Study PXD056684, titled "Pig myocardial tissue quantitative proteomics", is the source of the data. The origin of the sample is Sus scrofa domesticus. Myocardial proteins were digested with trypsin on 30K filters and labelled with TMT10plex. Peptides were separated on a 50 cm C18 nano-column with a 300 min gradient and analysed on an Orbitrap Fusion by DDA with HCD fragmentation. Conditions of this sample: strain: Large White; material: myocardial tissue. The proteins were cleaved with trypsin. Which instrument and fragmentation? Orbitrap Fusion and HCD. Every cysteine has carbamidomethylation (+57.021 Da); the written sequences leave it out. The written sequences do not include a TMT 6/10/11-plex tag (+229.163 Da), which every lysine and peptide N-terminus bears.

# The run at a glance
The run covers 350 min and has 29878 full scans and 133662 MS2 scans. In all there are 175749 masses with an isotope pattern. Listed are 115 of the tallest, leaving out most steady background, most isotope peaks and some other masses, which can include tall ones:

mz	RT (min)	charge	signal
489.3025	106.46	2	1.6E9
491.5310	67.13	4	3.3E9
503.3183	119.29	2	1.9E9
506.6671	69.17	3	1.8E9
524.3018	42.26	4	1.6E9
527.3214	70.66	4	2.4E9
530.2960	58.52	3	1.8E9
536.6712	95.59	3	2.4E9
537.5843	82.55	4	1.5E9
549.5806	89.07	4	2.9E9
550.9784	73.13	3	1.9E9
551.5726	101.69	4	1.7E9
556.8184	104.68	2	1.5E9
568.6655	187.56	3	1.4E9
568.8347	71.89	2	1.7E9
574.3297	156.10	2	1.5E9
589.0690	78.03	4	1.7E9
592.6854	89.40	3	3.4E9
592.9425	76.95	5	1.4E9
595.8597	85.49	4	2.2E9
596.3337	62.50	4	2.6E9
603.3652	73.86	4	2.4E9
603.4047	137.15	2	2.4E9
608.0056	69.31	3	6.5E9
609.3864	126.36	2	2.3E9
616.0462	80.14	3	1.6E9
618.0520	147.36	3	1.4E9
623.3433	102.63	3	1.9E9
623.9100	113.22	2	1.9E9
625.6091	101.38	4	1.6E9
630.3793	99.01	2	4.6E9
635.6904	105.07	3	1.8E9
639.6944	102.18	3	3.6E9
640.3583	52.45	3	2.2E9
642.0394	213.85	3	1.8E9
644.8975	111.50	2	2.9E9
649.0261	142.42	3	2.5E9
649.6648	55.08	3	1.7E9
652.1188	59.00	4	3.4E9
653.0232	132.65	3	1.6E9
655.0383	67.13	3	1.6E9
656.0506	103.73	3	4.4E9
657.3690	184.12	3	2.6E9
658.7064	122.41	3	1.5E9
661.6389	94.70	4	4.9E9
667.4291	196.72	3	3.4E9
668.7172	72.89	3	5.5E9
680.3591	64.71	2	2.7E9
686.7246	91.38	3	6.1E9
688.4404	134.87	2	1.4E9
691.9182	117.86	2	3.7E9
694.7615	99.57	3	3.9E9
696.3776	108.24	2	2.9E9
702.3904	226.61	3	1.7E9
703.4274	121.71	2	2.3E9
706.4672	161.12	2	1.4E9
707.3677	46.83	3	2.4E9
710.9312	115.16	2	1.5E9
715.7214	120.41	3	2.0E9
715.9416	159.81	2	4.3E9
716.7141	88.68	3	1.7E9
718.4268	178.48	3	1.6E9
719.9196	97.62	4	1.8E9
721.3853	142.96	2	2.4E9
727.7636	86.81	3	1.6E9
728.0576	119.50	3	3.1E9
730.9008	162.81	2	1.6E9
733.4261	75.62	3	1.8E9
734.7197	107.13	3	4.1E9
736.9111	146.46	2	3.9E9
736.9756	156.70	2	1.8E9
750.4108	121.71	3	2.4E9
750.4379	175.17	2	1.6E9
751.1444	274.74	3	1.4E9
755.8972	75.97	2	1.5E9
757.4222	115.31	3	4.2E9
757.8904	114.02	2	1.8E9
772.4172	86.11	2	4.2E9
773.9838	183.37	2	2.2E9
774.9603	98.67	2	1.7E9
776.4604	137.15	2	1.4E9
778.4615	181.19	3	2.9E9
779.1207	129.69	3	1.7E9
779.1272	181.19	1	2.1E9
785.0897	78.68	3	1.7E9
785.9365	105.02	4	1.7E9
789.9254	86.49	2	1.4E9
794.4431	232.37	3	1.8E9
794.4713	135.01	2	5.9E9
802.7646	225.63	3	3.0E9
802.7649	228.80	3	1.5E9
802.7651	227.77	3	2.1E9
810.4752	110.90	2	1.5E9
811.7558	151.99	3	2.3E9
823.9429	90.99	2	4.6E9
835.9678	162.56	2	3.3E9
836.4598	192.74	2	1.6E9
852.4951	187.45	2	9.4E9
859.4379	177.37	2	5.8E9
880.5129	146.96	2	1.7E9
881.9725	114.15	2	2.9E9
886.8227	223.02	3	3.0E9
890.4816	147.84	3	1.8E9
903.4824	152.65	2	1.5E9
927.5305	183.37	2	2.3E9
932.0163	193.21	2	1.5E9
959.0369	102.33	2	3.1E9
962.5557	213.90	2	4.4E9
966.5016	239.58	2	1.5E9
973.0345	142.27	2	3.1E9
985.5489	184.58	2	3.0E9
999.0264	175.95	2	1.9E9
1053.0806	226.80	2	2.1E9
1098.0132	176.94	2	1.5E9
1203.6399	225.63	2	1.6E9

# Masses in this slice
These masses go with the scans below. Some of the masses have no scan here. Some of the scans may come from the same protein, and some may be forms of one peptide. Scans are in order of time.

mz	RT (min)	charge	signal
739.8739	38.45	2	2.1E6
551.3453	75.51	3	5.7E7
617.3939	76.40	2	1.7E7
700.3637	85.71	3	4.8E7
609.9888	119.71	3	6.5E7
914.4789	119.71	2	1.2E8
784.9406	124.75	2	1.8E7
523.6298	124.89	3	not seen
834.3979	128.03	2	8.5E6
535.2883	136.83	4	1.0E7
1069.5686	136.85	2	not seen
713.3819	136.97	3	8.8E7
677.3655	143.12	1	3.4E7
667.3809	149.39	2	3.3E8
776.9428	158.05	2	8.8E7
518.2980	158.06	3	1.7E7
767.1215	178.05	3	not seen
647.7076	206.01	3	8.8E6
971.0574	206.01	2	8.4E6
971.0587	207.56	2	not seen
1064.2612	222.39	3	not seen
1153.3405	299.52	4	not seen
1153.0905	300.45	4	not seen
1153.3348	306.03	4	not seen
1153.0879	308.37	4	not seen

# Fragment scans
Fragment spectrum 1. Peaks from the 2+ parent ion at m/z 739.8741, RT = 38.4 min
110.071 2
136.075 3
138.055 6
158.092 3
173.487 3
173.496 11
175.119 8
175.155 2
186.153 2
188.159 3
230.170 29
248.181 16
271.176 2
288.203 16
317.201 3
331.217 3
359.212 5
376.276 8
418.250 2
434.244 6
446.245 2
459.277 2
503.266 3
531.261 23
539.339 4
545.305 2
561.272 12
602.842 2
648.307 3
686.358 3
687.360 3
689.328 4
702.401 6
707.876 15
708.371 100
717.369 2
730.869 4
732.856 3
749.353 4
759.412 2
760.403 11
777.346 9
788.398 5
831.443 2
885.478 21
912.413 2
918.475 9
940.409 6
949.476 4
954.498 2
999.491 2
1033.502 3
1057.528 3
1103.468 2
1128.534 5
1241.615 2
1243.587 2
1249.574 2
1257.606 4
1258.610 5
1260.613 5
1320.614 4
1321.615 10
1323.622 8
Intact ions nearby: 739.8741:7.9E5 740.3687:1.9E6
Ranking:
- SEDSEYYK 99%
From: Calsequestrin (A0A8D0UHZ0)
Labelled peaks: imm Y = 136.075 | tag ion = 230.170 | b1 = 317.201 | y1 = 376.276 | a2 = 418.250 | b2 = 446.245 | y2 = 539.339 | b3 = 561.272 | b4 = 648.307 | y3 = 702.401 | p-18^2+ = 730.869 | a5 = 749.353 | b5 = 777.346 | y4 = 831.443 | a6 = 912.413 | y5 = 918.475 | b6 = 940.409 | y6 = 1033.502 | b7 = 1103.468

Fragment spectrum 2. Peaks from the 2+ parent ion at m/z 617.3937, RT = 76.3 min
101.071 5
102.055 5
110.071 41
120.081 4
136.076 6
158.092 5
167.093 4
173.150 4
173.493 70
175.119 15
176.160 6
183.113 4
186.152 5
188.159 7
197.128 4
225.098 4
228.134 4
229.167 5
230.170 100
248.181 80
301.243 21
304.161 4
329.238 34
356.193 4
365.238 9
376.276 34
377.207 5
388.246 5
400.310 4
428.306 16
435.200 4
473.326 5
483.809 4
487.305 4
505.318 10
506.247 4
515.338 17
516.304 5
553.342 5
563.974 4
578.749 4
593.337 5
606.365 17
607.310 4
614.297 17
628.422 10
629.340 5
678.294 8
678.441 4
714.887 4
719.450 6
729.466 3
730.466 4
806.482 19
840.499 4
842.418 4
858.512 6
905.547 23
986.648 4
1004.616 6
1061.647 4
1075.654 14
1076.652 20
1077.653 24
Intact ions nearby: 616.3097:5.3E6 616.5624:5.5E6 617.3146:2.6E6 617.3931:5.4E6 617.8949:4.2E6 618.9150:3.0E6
Ranking:
- VVSLTEK 99%
From: Calsequestrin (A0A8D0UHZ0)
Labelled peaks: imm E = 102.055 | tag ion = 230.170 | a1 = 301.243 | b1 = 329.238 | y1 = 376.276 | a2 = 400.310 | b2 = 428.306 | y2-18 = 487.305 | y2 = 505.318 | b3 = 515.338 | y3 = 606.365 | b4 = 628.422 | y4 = 719.450 | b5 = 729.466 | y5 = 806.482 | b6-18 = 840.499 | b6 = 858.512 | y6 = 905.547

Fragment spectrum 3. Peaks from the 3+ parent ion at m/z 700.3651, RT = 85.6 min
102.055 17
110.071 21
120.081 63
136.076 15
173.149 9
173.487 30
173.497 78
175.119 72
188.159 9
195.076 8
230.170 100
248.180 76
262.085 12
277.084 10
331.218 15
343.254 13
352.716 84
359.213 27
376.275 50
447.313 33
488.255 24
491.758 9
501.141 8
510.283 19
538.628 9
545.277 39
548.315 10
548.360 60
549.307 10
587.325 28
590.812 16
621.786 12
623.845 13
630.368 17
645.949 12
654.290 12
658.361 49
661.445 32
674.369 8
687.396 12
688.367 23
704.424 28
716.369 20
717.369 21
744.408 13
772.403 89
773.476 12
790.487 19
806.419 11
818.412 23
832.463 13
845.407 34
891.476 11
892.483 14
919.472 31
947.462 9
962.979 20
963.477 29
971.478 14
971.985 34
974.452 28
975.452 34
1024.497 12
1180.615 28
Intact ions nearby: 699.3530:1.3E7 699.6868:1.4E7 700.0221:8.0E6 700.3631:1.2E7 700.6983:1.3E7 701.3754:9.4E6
Ranking:
- EEGLNFPTYDGKDR 99%
From: Calsequestrin (A0A8D0UHZ0)
Labelled peaks: imm E = 102.055 | imm F = 120.081 | imm Y = 136.076 | y1 = 175.119 | tag ion = 230.170 | a1 = 331.218 | y4^2+ = 352.716 | b1 = 359.213 | b2 = 488.255 | y6^2+ = 491.758 | b3 = 545.277 | y8^2+ = 590.812 | a4 = 630.368 | b4 = 658.361 | y4-17 = 687.396 | y4 = 704.424 | a5 = 744.408 | b5 = 772.403 | y12^2+ = 806.419 | a6 = 891.476 | b6 = 919.472 | b13^2+ = 962.979 | b13^2+ isotope = 963.477 | y8 = 1180.615

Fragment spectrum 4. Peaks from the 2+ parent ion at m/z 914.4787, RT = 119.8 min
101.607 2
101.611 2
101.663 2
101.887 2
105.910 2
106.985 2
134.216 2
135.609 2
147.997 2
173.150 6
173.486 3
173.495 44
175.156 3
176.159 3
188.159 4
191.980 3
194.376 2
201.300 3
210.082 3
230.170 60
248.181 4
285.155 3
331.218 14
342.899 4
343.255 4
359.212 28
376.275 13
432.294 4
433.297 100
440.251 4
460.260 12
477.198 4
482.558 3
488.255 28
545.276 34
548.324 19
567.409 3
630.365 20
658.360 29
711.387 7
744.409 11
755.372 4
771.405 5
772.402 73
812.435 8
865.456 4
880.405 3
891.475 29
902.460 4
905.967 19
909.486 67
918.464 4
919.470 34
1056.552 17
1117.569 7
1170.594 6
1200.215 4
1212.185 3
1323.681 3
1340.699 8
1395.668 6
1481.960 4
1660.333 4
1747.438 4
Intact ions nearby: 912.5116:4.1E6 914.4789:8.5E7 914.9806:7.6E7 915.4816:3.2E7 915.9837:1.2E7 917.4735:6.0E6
Against scan 3, this peptide measures about 271.13 Da lighter. The peaks in common include scan 3's b1, b2, b3, b4, b5 and b6. Moved by the same mass: scan 3's y4 to 433.297 (y2 here), y8 to 909.486 (y6 here).
Ranking:
- EEGLNFPTYDGK 99%
From: Calsequestrin (A0A8D0UHZ0)
Labelled peaks: tag ion = 230.170 | internal-GLN = 285.155 | a1 = 331.218 | b1 = 359.212 | y1 = 376.275 | y2 = 433.297 | a2 = 460.260 | internal-PTYD = 477.198 | b2 = 488.255 | b3 = 545.276 | y3 = 548.324 | a4 = 630.365 | b4 = 658.360 | y4 = 711.387 | a5 = 744.409 | b5-17 = 755.372 | b5 = 772.402 | y5 = 812.435 | y6-18 = 891.475 | p-17^2+ = 905.967 | y6 = 909.486 | b6 = 919.470 | y7 = 1056.552 | b8 = 1117.569 | y8 = 1170.594 | y10-17 = 1323.681 | y10 = 1340.699 | b10 = 1395.668

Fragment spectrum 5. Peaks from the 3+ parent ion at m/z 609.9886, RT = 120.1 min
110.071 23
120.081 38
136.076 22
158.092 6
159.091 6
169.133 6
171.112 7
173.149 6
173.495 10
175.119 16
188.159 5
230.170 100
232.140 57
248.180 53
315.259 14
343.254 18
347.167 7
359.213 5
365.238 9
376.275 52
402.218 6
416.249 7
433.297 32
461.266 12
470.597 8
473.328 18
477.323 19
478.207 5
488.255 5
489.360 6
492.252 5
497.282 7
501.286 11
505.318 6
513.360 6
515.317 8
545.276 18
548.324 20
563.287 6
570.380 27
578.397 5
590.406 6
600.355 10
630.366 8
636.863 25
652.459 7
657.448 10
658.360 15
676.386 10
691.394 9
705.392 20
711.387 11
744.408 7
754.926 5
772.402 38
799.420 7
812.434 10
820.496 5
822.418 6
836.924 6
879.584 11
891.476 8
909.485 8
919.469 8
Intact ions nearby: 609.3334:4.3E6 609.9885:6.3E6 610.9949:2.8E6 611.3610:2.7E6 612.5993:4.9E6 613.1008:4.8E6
The same neutral mass as scan 4, at another charge and at about the same time. Recurring here: scan 4's b5, b6, y1, y2, y3, y4, y5 and y6.
Ranking:
- EEGLNFPTYDGK 99%
From: Calsequestrin (A0A8D0UHZ0)
Labelled peaks: imm F = 120.081 | imm Y = 136.076 | tag ion = 230.170 | b1 = 359.213 | y1 = 376.275 | y2 = 433.297 | b2 = 488.255 | b3 = 545.276 | y3 = 548.324 | a4 = 630.366 | b4 = 658.360 | y4 = 711.387 | a5 = 744.408 | b5 = 772.402 | y5 = 812.434 | y6-18 = 891.476 | y6 = 909.485 | b6 = 919.469

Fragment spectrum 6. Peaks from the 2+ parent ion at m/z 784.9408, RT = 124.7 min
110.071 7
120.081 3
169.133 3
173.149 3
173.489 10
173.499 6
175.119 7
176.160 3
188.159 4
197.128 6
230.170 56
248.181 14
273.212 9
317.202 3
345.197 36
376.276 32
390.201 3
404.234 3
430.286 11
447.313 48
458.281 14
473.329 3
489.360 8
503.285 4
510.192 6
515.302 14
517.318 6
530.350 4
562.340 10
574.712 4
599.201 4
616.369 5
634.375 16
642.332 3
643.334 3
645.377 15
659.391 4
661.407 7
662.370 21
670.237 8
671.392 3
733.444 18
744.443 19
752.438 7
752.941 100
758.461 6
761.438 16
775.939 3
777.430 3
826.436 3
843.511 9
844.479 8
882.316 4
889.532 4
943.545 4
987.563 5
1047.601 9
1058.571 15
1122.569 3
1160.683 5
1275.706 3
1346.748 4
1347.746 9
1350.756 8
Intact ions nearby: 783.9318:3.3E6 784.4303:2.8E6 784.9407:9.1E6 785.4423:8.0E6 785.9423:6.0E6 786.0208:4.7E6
Ranking:
- DIGFVM[+15.9949]VDAK 99%
From: Calsequestrin (A0A8D0UHZ0)
Labelled peaks: imm F = 120.081 | tag ion = 230.170 | a1 = 317.202 | b1 = 345.197 | y1 = 376.276 | a2 = 430.286 | y2 = 447.313 | b2 = 458.281 | b3 = 515.302 | y3 = 562.340 | a4 = 634.375 | y4 = 661.407 | b4 = 662.370 | a5 = 733.444 | y5-64 = 744.443 | p-64^2+ = 752.941 | b5 = 761.438 | p-18^2+ = 775.939 | y6-64 = 843.511 | b6-64 = 844.479 | b7-64 = 943.545 | y8-64 = 1047.601 | b8-64 = 1058.571 | b8 = 1122.569 | y9-64 = 1160.683
Probable second peptide in the scan: SSIQITGALEDQM[+15.9949]NQLK, charge 3, m/z 784.09; its peaks: b2 = 404.234 | y2 = 489.360 | b3 = 517.318 | b4 = 645.377 | b5 = 758.461 | b8 = 987.563

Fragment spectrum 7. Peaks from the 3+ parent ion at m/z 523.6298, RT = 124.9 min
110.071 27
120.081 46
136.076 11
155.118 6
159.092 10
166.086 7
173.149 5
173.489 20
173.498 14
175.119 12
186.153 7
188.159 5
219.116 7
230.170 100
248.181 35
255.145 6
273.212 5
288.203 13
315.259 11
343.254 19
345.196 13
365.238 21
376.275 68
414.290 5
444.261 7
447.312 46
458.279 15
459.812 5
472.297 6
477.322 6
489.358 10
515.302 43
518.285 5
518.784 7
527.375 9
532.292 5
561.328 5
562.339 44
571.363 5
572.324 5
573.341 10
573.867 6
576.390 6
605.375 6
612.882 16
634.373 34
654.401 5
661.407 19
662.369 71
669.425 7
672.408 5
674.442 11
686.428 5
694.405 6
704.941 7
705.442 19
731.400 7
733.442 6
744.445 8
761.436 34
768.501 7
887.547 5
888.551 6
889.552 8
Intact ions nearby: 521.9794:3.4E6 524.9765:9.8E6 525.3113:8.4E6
The same neutral mass as scan 6, in a different charge state and at about the same time. The peaks in common include scan 6's b2, b3, b4, b5, y1, y2, y3 and y4.
Ranking:
- DIGFVM[+15.9949]VDAK 99%
From: Calsequestrin (A0A8D0UHZ0)
Labelled peaks: imm F = 120.081 | tag ion = 230.170 | b1 = 345.196 | y1 = 376.275 | y2 = 447.312 | b2 = 458.279 | b3 = 515.302 | y7-18^2+ = 518.784 | y3 = 562.339 | a4 = 634.373 | y4 = 661.407 | b4 = 662.369 | a5 = 733.442 | y5-64 = 744.445 | b5 = 761.436

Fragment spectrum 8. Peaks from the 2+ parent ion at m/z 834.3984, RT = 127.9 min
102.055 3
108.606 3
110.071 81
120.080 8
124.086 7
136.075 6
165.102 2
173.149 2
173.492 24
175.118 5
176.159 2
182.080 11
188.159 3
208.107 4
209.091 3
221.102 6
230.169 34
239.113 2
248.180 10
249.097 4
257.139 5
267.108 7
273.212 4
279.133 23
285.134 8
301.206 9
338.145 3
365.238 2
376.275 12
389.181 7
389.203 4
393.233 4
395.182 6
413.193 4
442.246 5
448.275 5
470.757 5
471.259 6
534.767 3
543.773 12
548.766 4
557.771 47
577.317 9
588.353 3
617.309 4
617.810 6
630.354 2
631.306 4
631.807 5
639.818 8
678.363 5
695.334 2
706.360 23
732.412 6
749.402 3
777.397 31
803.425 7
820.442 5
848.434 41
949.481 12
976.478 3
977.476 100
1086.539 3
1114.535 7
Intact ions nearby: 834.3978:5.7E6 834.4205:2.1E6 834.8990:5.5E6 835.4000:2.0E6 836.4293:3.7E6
Ranking:
- AFEEAAEHFQPY 99%
From: Calsequestrin (A0A8D0UHZ0)
Labelled peaks: imm E = 102.055 | imm H = 110.071 | imm F = 120.080 | imm Y = 136.075 | y1 = 182.080 | tag ion = 230.169 | internal-EH-28 = 239.113 | internal-EH-18 = 249.097 | internal-HF-28 = 257.139 | internal-EH = 267.108 | a1 = 273.212 | y2 = 279.133 | internal-HF = 285.134 | b1 = 301.206 | internal-AEH = 338.145 | y3-18 = 389.181 | internal-HFQ = 413.193 | b2 = 448.275 | b8-18^2+ = 548.766 | b8^2+ = 557.771 | b3 = 577.317 | b9^2+ = 631.306 | b9^2+ isotope = 631.807 | a4 = 678.363 | b10^2+ = 695.334 | b4 = 706.360 | a5 = 749.402 | b5 = 777.397 | a6 = 820.442 | b6 = 848.434 | a7 = 949.481 | b7 = 977.476 | a8 = 1086.539 | b8 = 1114.535

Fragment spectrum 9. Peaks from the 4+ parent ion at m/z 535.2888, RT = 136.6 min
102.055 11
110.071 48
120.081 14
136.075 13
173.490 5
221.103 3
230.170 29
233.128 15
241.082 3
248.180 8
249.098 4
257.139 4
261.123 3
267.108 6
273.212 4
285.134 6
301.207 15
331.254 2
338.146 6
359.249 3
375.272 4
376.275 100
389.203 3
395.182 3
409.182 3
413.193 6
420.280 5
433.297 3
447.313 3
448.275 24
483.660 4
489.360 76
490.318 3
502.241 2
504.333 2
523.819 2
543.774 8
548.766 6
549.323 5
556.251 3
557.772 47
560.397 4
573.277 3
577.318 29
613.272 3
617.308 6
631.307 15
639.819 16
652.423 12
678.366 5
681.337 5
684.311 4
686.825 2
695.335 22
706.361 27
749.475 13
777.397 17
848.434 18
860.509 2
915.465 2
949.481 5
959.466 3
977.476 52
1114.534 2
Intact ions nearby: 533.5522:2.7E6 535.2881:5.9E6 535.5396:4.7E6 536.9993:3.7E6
Compared with scan 8, the neutral mass is about 470.34 Da heavier. Recurring here: that scan's b4, b5, b6, b7, b8, b8^2+, b9^2+ and b10^2+. Shifted by that mass: that scan's y1 to 652.423 (y3 here), y2 to 749.475 (y4 here).
Ranking:
- AFEEAAEHFQPYIK 99%
From: Calsequestrin (A0A8D0UHZ0)
Labelled peaks: imm E = 102.055 | imm H = 110.071 | imm F = 120.081 | imm Y = 136.075 | tag ion = 230.170 | internal-PY-28 = 233.128 | internal-EH-18 = 249.098 | internal-HF-28 = 257.139 | internal-PY = 261.123 | internal-EH = 267.108 | a1 = 273.212 | internal-HF = 285.134 | b1 = 301.207 | internal-AEH = 338.146 | y1-17 = 359.249 | y1 = 376.275 | internal-AAEH = 409.182 | internal-HFQ = 413.193 | a2 = 420.280 | b2 = 448.275 | y2 = 489.360 | b8-18^2+ = 548.766 | a3 = 549.323 | b8^2+ = 557.772 | b3 = 577.318 | b9^2+ = 631.307 | y3 = 652.423 | a4 = 678.366 | b10-17^2+ = 686.825 | b10^2+ = 695.335 | b4 = 706.361 | y4 = 749.475 | b5 = 777.397 | b6 = 848.434 | y5-17 = 860.509 | a7 = 949.481 | b7-18 = 959.466 | b7 = 977.476 | b8 = 1114.534

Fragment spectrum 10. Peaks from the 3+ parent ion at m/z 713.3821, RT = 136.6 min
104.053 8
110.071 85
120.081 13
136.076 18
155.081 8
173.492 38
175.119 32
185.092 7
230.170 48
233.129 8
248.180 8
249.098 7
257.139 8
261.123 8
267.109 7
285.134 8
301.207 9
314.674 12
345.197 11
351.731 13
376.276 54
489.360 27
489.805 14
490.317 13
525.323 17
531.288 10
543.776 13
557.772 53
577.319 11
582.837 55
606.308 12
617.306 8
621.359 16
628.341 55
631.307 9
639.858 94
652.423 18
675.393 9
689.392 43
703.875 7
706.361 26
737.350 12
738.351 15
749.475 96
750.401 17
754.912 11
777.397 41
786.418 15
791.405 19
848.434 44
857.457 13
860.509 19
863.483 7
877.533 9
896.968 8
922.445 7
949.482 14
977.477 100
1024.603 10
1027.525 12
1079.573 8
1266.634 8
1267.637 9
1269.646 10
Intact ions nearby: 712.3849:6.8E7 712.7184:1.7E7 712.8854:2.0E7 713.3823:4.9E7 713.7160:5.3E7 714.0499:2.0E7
Same neutral mass as scan 9, in a different charge state and at about the same time. Shared peaks include that scan's b6, b7, b8^2+, b9^2+, y1, y2, y3 and y4.
Ranking:
- AFEEAAEHFQPYIK 99%
From: Calsequestrin (A0A8D0UHZ0)
Labelled peaks: imm H = 110.071 | imm F = 120.081 | imm Y = 136.076 | tag ion = 230.170 | internal-PY-28 = 233.129 | internal-EH-18 = 249.098 | internal-HF-28 = 257.139 | internal-PY = 261.123 | internal-EH = 267.109 | internal-HF = 285.134 | b1 = 301.207 | y1 = 376.276 | y2 = 489.360 | b8^2+ = 557.772 | b3 = 577.319 | b9^2+ = 631.307 | y3 = 652.423 | b4 = 706.361 | y4 = 749.475 | b5 = 777.397 | b6 = 848.434 | y5-17 = 860.509 | y5 = 877.533 | a7 = 949.482 | b7 = 977.477 | y6 = 1024.603
Probable second peptide in the scan: LEEAGGATSVQIEMNK, charge 3, m/z 712.38; its peaks: y2 = 490.317 | y3 = 621.359 | y4 = 750.401 | b6 = 786.418 | b7 = 857.457 | y5 = 863.483

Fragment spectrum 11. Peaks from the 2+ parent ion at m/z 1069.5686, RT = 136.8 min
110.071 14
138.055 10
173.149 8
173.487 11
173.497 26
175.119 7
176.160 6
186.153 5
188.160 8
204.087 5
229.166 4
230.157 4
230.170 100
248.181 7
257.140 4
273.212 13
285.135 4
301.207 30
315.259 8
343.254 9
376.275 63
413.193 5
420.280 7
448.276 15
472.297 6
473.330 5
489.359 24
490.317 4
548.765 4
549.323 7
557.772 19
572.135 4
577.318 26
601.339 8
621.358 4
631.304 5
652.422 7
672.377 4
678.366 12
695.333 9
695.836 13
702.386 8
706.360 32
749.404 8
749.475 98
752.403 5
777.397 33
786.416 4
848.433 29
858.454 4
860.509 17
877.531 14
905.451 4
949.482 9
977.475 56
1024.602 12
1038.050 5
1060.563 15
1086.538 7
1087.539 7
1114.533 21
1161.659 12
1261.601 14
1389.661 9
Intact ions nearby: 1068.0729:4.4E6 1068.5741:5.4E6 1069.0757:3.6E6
The same neutral mass as scan 10, at another charge and at about the same time. Shared peaks include that scan's b8^2+, b9^2+, y1, y2, y3, y4, y5 and y6.
Ranking:
- AFEEAAEHFQPYIK 99%
From: Calsequestrin (A0A8D0UHZ0)
Labelled peaks: imm H = 110.071 | tag ion = 230.170 | internal-HF-28 = 257.140 | a1 = 273.212 | internal-HF = 285.135 | b1 = 301.207 | y1 = 376.275 | internal-HFQ = 413.193 | a2 = 420.280 | b2 = 448.276 | y2 = 489.359 | b8-18^2+ = 548.765 | a3 = 549.323 | b8^2+ = 557.772 | b3 = 577.318 | b9^2+ = 631.304 | y3 = 652.422 | a4 = 678.366 | b10^2+ = 695.333 | b10^2+ isotope = 695.836 | b4 = 706.360 | a5 = 749.404 | y4 = 749.475 | b5 = 777.397 | b6 = 848.433 | y5-17 = 860.509 | y5 = 877.531 | a7 = 949.482 | b7 = 977.475 | y6 = 1024.602 | p-18^2+ = 1060.563 | a8 = 1086.538 | a8 isotope = 1087.539 | b8 = 1114.533 | y7 = 1161.659 | b9 = 1261.601 | b10 = 1389.661
Probable second peptide in the scan: LEEAGGATSVQIEMNK, charge 2, m/z 1068.07; its peaks: b2 = 472.297 | y2 = 490.317 | b3 = 601.339 | y3 = 621.358 | b4 = 672.377 | b6 = 786.416

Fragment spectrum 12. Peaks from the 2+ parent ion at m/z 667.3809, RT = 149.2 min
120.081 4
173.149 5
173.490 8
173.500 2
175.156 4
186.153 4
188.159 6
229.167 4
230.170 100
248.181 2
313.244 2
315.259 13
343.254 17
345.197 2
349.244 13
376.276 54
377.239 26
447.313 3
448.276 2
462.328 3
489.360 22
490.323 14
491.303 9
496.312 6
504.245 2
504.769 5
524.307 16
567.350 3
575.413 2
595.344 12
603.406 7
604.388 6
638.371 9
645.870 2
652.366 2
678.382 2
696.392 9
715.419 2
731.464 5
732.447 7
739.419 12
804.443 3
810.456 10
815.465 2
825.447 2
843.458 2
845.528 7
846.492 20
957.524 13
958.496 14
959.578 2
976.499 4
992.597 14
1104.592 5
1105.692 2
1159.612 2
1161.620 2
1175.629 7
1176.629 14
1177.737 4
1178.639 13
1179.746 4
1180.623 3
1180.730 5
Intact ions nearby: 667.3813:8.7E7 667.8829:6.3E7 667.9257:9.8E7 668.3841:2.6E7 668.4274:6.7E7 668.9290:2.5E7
Ranking:
- FFATFDK 99%
From: Calsequestrin (A0A8D0UHZ0)
Labelled peaks: imm F = 120.081 | tag ion = 230.170 | a1 = 349.244 | y1 = 376.276 | b1 = 377.239 | y2 = 491.303 | a2 = 496.312 | b2 = 524.307 | a3 = 567.350 | b3 = 595.344 | y3 = 638.371 | b4-18 = 678.382 | b4 = 696.392 | y4 = 739.419 | y5 = 810.456 | a5 = 815.465 | b5-18 = 825.447 | b5 = 843.458 | y6 = 957.524 | b6 = 958.496

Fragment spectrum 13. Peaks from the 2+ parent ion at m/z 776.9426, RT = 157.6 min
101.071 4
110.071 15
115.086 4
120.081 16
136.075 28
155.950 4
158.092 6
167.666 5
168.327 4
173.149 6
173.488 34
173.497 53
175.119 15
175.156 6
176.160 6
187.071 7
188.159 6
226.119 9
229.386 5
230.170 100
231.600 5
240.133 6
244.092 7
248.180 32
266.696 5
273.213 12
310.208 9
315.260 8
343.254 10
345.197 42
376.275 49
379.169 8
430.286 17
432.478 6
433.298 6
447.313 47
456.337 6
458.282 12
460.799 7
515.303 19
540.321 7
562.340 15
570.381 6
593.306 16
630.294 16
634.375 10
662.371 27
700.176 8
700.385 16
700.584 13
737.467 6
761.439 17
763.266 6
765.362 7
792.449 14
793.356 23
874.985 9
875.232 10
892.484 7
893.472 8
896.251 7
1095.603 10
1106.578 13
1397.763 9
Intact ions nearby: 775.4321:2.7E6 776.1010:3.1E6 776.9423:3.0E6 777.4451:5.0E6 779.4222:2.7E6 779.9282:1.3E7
Relative to scan 6, the neutral mass is about 16.00 Da lighter. The peaks in common include that scan's b1, b2, b3, b4, b5, y1, y2 and y3. Shifted by that mass: scan 6's b8 to 1106.578.
Ranking:
- DIGFVMVDAK 99%
From: Calsequestrin (A0A8D0UHZ0)
Labelled peaks: imm F = 120.081 | tag ion = 230.170 | b1 = 345.197 | y1 = 376.275 | a2 = 430.286 | y2 = 447.313 | b2 = 458.282 | b3 = 515.303 | y3 = 562.340 | a4 = 634.375 | b4 = 662.371 | b5 = 761.439 | y5 = 792.449 | b6 = 892.484 | y8 = 1095.603 | b8 = 1106.578

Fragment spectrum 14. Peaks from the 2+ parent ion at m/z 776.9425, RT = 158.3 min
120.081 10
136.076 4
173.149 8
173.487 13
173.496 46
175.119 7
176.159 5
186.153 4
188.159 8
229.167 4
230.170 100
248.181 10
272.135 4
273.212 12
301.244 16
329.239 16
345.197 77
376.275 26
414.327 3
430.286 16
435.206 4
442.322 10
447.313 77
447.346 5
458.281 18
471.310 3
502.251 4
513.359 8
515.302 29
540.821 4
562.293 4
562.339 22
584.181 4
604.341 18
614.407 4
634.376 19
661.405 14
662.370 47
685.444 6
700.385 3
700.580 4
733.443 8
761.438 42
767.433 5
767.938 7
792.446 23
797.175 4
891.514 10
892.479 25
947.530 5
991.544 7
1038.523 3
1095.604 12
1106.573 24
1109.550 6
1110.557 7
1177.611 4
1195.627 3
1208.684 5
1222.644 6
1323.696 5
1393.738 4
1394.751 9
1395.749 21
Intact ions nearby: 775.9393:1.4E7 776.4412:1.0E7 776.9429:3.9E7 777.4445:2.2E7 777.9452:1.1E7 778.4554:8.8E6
The same precursor as scan 13. The peaks in common include that scan's b5, b6, b8, y1, y2, y3, y5 and y8.
Ranking:
- DIGFVMVDAK 99%
From: Calsequestrin (A0A8D0UHZ0)
Labelled peaks: imm F = 120.081 | tag ion = 230.170 | b1 = 345.197 | y1 = 376.275 | a2 = 430.286 | internal-GFVM = 435.206 | y2 = 447.313 | b2 = 458.281 | b3 = 515.302 | y3 = 562.339 | a4 = 634.376 | y4 = 661.405 | b4 = 662.370 | a5 = 733.443 | b5 = 761.438 | p-18^2+ = 767.938 | y5 = 792.446 | y6 = 891.514 | b6 = 892.479 | b7 = 991.544 | y8 = 1095.604 | b8 = 1106.573 | b9 = 1177.611 | y9 = 1208.684
Probable second peptide in the scan: VLATAFDTTLGGR, charge 2, m/z 775.94; its peaks: y1 = 175.119 | b2 = 442.322 | b3 = 513.359 | y6 = 604.341 | b4 = 614.407 | b5 = 685.444 | y10 = 1038.523 | y11 = 1109.550 | y12 = 1222.644

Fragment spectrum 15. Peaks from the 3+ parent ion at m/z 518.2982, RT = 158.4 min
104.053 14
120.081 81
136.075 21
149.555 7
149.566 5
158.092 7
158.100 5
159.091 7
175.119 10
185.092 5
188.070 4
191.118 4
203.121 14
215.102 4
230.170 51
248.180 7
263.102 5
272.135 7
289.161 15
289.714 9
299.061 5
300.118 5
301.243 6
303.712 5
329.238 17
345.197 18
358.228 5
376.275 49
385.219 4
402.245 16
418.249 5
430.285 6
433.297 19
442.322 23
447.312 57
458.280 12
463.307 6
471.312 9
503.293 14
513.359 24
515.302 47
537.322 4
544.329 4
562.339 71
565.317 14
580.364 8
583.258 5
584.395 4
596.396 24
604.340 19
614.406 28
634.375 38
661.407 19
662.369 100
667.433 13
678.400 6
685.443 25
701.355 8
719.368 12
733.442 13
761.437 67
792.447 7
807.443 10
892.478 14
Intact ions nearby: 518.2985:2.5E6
The same neutral mass as scan 13, in a different charge state. Shared peaks include that scan's b3, b4, b5, b6, y1, y2, y3 and y5.
Ranking:
- DIGFVMVDAK 99%
From: Calsequestrin (A0A8D0UHZ0)
Labelled peaks: imm M = 104.053 | imm F = 120.081 | internal-VD = 215.102 | tag ion = 230.170 | b1 = 345.197 | y1 = 376.275 | a2 = 430.285 | y2 = 447.312 | b2 = 458.280 | b3 = 515.302 | y3-18 = 544.329 | y3 = 562.339 | a4 = 634.375 | y4 = 661.407 | b4 = 662.369 | a5 = 733.442 | b5 = 761.437 | y5 = 792.447 | b6 = 892.478

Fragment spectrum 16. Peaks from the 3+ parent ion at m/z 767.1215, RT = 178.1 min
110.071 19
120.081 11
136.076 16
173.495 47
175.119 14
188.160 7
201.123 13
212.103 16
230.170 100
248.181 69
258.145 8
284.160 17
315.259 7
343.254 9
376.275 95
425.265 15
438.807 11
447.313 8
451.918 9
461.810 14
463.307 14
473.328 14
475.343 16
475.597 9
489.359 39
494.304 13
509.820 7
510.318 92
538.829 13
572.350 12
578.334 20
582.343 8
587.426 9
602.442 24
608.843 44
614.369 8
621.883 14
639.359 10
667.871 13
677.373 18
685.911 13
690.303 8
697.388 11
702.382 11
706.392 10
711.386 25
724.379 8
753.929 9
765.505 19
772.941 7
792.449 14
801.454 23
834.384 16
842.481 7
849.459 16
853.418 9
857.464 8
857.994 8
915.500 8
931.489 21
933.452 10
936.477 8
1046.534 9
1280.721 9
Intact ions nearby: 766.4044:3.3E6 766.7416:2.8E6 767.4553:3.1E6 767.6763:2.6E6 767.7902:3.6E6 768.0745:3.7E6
Ranking:
- KLGFN[+0.9840]EEGSLYILK 95%
From: Calsequestrin (A0A8D0UHZ0)
Labelled peaks: imm F = 120.081 | imm Y = 136.076 | tag ion = 230.170 | internal-GSL = 258.145 | y1 = 376.275 | y2 = 489.359 | b5^2+ = 510.318 | b1 = 587.426 | y3 = 602.442 | b7^2+ = 639.359 | b8^2+ = 667.871 | b9-18^2+ = 702.382 | b9^2+ = 711.386 | y4 = 765.505 | b11^2+ = 849.459 | y9 = 1280.721

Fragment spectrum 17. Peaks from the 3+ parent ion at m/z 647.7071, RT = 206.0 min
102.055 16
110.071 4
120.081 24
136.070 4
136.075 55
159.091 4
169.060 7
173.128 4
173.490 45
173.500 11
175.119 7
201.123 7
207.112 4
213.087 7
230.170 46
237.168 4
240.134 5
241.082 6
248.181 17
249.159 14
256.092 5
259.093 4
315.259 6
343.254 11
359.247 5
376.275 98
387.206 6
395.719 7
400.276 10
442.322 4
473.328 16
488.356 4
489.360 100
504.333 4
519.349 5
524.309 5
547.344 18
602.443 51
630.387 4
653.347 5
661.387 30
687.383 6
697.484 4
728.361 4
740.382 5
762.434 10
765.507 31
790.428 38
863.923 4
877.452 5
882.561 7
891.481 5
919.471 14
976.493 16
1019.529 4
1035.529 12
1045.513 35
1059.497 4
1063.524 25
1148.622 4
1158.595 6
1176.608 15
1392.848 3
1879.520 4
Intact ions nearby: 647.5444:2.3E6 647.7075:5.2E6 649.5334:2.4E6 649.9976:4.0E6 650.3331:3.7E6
Against scan 16, the neutral mass is about 358.24 Da lighter. The peaks in common include scan 16's y1, y2, y3 and y4.
Ranking:
- LGFNEEGSLYILK 99%
From: Calsequestrin (A0A8D0UHZ0)
Labelled peaks: imm E = 102.055 | imm F = 120.081 | imm Y = 136.075 | internal-SL-28 = 173.128 | internal-SL = 201.123 | tag ion = 230.170 | internal-EE-18 = 241.082 | internal-EE = 259.093 | a1 = 315.259 | b1 = 343.254 | y1-17 = 359.247 | y1 = 376.275 | b2 = 400.276 | y2 = 489.360 | a3 = 519.349 | b3 = 547.344 | y3 = 602.443 | b4 = 661.387 | a5 = 762.434 | y4 = 765.507 | b5 = 790.428 | a6 = 891.481 | b6 = 919.471 | b7 = 976.493 | a8 = 1035.529 | b8-18 = 1045.513 | b8 = 1063.524 | a9 = 1148.622 | b9-18 = 1158.595 | b9 = 1176.608

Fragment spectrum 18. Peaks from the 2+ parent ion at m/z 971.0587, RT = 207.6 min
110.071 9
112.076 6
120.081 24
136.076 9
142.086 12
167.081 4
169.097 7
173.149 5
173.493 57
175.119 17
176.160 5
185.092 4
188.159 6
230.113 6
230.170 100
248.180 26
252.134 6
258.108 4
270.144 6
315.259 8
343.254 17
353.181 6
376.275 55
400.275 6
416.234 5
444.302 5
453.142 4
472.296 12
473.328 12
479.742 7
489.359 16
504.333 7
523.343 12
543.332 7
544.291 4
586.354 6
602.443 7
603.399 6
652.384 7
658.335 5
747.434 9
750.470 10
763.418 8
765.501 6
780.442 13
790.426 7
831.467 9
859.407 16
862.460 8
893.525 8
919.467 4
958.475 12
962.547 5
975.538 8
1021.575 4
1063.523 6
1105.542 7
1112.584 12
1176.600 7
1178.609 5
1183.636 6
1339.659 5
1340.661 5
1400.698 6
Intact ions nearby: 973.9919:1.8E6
The same neutral mass as scan 17, at another charge, but 2 min later. Recurring here: that scan's b5, b6, b8, b9, y1, y2, y3 and y4.
Ranking:
- LGFNEEGSLYILK 99%
From: Calsequestrin (A0A8D0UHZ0)
Labelled peaks: imm F = 120.081 | imm Y = 136.076 | tag ion = 230.170 | a1 = 315.259 | b1 = 343.254 | y1 = 376.275 | b2 = 400.275 | y2 = 489.359 | y3 = 602.443 | y4 = 765.501 | b5 = 790.426 | b6 = 919.467 | b7-18 = 958.475 | p-17^2+ = 962.547 | b8 = 1063.523 | b9 = 1176.600 | b10 = 1339.659 | b10 isotope = 1340.661

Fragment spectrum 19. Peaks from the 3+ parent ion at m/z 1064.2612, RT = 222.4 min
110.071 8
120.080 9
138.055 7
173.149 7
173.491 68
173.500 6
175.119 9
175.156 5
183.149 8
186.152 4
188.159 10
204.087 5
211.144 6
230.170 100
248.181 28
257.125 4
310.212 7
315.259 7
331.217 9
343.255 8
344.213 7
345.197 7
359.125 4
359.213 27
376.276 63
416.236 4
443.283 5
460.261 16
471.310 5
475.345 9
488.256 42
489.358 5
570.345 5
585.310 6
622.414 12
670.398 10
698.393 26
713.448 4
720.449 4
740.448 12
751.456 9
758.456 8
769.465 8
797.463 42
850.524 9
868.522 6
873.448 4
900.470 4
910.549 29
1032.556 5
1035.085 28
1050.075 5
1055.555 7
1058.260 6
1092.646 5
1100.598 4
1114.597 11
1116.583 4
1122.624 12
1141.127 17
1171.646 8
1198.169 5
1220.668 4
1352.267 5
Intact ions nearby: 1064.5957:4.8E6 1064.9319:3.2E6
Ranking:
- EEPIVIPDKPYTEEEIVEFVK 99%
From: Calsequestrin (A0A8D0UHZ0)
Labelled peaks: imm F = 120.080 | internal-PI-28 = 183.149 | internal-PI = 211.144 | tag ion = 230.170 | internal-PIV = 310.212 | a1 = 331.217 | b1 = 359.213 | y1 = 376.276 | a2 = 460.261 | y2 = 475.345 | b2 = 488.256 | internal-PDK = 570.345 | b3 = 585.310 | y3 = 622.414 | a4 = 670.398 | b4 = 698.393 | b9^2+ = 740.448 | y4 = 751.456 | a5 = 769.465 | b5 = 797.463 | y5 = 850.524 | b6 = 910.549 | y13^2+ = 1035.085 | b14^2+ = 1050.075 | p-18^3+ = 1058.260 | y7 = 1092.646 | b15^2+ = 1114.597 | b8 = 1122.624 | y15^2+ = 1141.127 | b17^2+ = 1220.668 | y19^2+ = 1352.267

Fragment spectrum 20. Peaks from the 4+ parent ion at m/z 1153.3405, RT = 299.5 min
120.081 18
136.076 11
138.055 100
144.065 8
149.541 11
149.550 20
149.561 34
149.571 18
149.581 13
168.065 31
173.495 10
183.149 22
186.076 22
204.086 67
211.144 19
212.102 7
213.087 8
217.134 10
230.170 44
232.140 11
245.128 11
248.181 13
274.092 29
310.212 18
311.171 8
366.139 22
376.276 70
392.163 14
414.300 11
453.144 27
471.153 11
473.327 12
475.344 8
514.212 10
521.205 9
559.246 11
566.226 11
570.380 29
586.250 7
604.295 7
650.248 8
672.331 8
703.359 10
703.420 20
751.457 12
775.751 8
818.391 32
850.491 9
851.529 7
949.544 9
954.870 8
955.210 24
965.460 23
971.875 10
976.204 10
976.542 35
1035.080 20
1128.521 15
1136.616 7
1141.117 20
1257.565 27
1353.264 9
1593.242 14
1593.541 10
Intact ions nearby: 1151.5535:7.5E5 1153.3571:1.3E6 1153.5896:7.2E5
Ranking:
- MNEVDFYEPFM[+15.9949]EEPIVIPDKPYTEEEIVEFVK at M+1 60%
- MNEVDFYEP[+15.9949]FMEEPIVIPDKPYTEEEIVEFVK at M+1 10%
- MNEVDFYEPFMEEP[+15.9949]IVIPDKPYTEEEIVEFVK at M+1 10%
From: Calsequestrin (A0A8D0UHZ0)
Labelled peaks (best match): imm F = 120.081 | imm Y = 136.076 | tag ion = 230.170 | internal-PIV = 310.212 | y1 = 376.276 | internal-PFM[+15.9949] = 392.163 | y2 = 475.344 | internal-EPFM[+15.9949] = 521.205 | b3 = 604.295 | internal-PFM[+15.9949]EE = 650.248 | b4 = 703.359 | y4 = 751.457 | b5 = 818.391 | b6 = 965.460 | y13^2+ = 1035.080 | b7 = 1128.521 | y15^2+ = 1141.117 | b8 = 1257.565

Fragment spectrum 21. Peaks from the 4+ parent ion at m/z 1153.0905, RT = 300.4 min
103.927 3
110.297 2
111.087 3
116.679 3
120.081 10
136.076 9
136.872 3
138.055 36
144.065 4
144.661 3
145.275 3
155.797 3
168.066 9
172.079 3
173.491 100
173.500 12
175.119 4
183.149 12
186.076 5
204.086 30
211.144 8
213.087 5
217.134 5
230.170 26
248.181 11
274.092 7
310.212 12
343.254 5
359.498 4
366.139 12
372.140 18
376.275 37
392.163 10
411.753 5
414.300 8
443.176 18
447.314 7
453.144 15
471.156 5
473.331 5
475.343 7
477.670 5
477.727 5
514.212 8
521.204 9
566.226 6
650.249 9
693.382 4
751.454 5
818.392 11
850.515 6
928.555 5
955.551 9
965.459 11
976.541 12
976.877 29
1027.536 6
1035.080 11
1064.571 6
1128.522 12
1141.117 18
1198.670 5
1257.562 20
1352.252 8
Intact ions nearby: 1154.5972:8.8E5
Compared with scan 19, this peptide measures about 1418.57 Da heavier. Shared peaks include scan 19's y1, y2, y4, y5, y13^2+ and y15^2+.
Ranking:
- MNEVDFYEPFM[+15.9949]EEPIVIPDKPYTEEEIVEFVK 90%
From: Calsequestrin (A0A8D0UHZ0)
Labelled peaks: imm F = 120.081 | imm Y = 136.076 | tag ion = 230.170 | internal-PIV = 310.212 | y1 = 376.275 | internal-PFM[+15.9949] = 392.163 | y2 = 475.343 | internal-EPFM[+15.9949] = 521.204 | internal-PFM[+15.9949]EE = 650.249 | y4 = 751.454 | b5 = 818.392 | y5 = 850.515 | b6 = 965.459 | y13^2+ = 1035.080 | b7 = 1128.522 | y15^2+ = 1141.117 | b8 = 1257.562

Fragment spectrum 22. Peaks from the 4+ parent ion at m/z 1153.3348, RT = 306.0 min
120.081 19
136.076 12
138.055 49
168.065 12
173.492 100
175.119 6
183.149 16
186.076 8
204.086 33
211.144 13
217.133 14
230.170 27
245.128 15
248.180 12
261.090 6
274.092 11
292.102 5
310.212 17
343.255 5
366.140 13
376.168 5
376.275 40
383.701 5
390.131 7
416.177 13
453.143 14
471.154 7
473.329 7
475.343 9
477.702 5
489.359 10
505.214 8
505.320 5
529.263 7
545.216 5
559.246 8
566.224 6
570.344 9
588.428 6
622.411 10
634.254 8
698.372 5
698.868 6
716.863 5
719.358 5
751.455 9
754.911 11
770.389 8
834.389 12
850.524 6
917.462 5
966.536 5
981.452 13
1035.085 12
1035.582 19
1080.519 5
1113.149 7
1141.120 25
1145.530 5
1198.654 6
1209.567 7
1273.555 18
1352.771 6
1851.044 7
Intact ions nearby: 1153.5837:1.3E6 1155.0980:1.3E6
Ranking:
- M[+15.9949]NEVDFYEPFMEEPIVIPDKPYTEEEIVEFVK at M+1 90%
From: Calsequestrin (A0A8D0UHZ0)
Labelled peaks: imm F = 120.081 | imm Y = 136.076 | tag ion = 230.170 | internal-PIV = 310.212 | internal-PFM = 376.168 | y1 = 376.275 | internal-MEE = 390.131 | y2 = 475.343 | internal-EPFM = 505.214 | internal-PDK = 570.344 | y3 = 622.411 | internal-PFMEE = 634.254 | b4 = 719.358 | y4 = 751.455 | b5-64 = 770.389 | b5 = 834.389 | y5 = 850.524 | b6 = 981.452 | y13^2+ = 1035.085 | y13^2+ isotope = 1035.582 | b7-64 = 1080.519 | y15^2+ = 1141.120 | b8-64 = 1209.567 | b8 = 1273.555

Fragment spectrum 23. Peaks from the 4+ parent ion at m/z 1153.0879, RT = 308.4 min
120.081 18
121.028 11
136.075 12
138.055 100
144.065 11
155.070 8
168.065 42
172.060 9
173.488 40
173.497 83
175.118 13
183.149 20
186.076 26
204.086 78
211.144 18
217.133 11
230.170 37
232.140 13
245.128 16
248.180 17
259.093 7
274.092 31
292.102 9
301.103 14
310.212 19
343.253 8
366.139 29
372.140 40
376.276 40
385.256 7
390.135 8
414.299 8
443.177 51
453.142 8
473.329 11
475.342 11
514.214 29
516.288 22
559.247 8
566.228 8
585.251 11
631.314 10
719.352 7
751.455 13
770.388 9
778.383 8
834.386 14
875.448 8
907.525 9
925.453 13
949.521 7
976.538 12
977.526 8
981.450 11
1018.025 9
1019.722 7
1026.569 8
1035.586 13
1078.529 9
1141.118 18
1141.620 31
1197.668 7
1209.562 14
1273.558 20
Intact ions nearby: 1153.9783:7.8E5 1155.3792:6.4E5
Same precursor as scan 21, but 8 min later. A modification may sit on another residue here, which would move the fragments between the two sites. Recurring here: that scan's y1, y2, y4 and y15^2+.
Ranking:
- M[+15.9949]NEVDFYEPFMEEPIVIPDKPYTEEEIVEFVK 90%
From: Calsequestrin (A0A8D0UHZ0)
Labelled peaks: imm F = 120.081 | imm Y = 136.075 | tag ion = 230.170 | y1 = 376.276 | y2 = 475.342 | b4 = 719.352 | y4 = 751.455 | b5-64 = 770.388 | b5 = 834.386 | b6 = 981.450 | y13-17^2+ = 1026.569 | y15^2+ = 1141.118 | y15^2+ isotope = 1141.620 | y16^2+ = 1197.668 | b8-64 = 1209.562 | b8 = 1273.558

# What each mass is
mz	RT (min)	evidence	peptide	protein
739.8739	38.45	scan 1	SEDSEYYK	Calsequestrin (A0A8D0UHZ0)
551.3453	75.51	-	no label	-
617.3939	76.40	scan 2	VVSLTEK	Calsequestrin (A0A8D0UHZ0)
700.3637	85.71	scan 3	EEGLNFPTYDGKDR	Calsequestrin (A0A8D0UHZ0)
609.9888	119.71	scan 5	EEGLNFPTYDGK	Calsequestrin (A0A8D0UHZ0)
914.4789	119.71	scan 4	EEGLNFPTYDGK	Calsequestrin (A0A8D0UHZ0)
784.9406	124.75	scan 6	DIGFVM[+15.9949]VDAK	Calsequestrin (A0A8D0UHZ0)
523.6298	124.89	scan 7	DIGFVM[+15.9949]VDAK	Calsequestrin (A0A8D0UHZ0)
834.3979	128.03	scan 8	AFEEAAEHFQPY	Calsequestrin (A0A8D0UHZ0)
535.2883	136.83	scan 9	AFEEAAEHFQPYIK	Calsequestrin (A0A8D0UHZ0)
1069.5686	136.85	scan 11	AFEEAAEHFQPYIK	Calsequestrin (A0A8D0UHZ0)
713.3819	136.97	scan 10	AFEEAAEHFQPYIK	Calsequestrin (A0A8D0UHZ0)
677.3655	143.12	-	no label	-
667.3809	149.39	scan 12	FFATFDK	Calsequestrin (A0A8D0UHZ0)
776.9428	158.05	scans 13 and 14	DIGFVMVDAK	Calsequestrin (A0A8D0UHZ0)
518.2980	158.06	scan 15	DIGFVMVDAK	Calsequestrin (A0A8D0UHZ0)
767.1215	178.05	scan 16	KLGFN[+0.9840]EEGSLYILK	Calsequestrin (A0A8D0UHZ0)
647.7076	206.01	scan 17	LGFNEEGSLYILK	Calsequestrin (A0A8D0UHZ0)
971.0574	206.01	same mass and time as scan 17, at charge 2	LGFNEEGSLYILK	Calsequestrin (A0A8D0UHZ0)
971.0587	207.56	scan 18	LGFNEEGSLYILK	Calsequestrin (A0A8D0UHZ0)
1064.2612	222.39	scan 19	EEPIVIPDKPYTEEEIVEFVK	Calsequestrin (A0A8D0UHZ0)
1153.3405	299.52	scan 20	MNEVDFYEPFM[+15.9949]EEPIVIPDKPYTEEEIVEFVK at M+1 (site uncertain)	Calsequestrin (A0A8D0UHZ0)
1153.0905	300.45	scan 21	MNEVDFYEPFM[+15.9949]EEPIVIPDKPYTEEEIVEFVK	Calsequestrin (A0A8D0UHZ0)
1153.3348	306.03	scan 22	M[+15.9949]NEVDFYEPFMEEPIVIPDKPYTEEEIVEFVK at M+1	Calsequestrin (A0A8D0UHZ0)
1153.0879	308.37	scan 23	M[+15.9949]NEVDFYEPFMEEPIVIPDKPYTEEEIVEFVK	Calsequestrin (A0A8D0UHZ0)

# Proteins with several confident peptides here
- Scans 1, 2, 3, 4, 5, 6, 7, 8, 9, 10, 11, 12, 13, 14, 15, 16, 17, 18, 19, 20, 21, 22 and 23: 12 peptides of Calsequestrin (A0A8D0UHZ0). These scans cover residues 20-40, 88-97, 105-118, 173-201 and 211-242 of its 409 residues.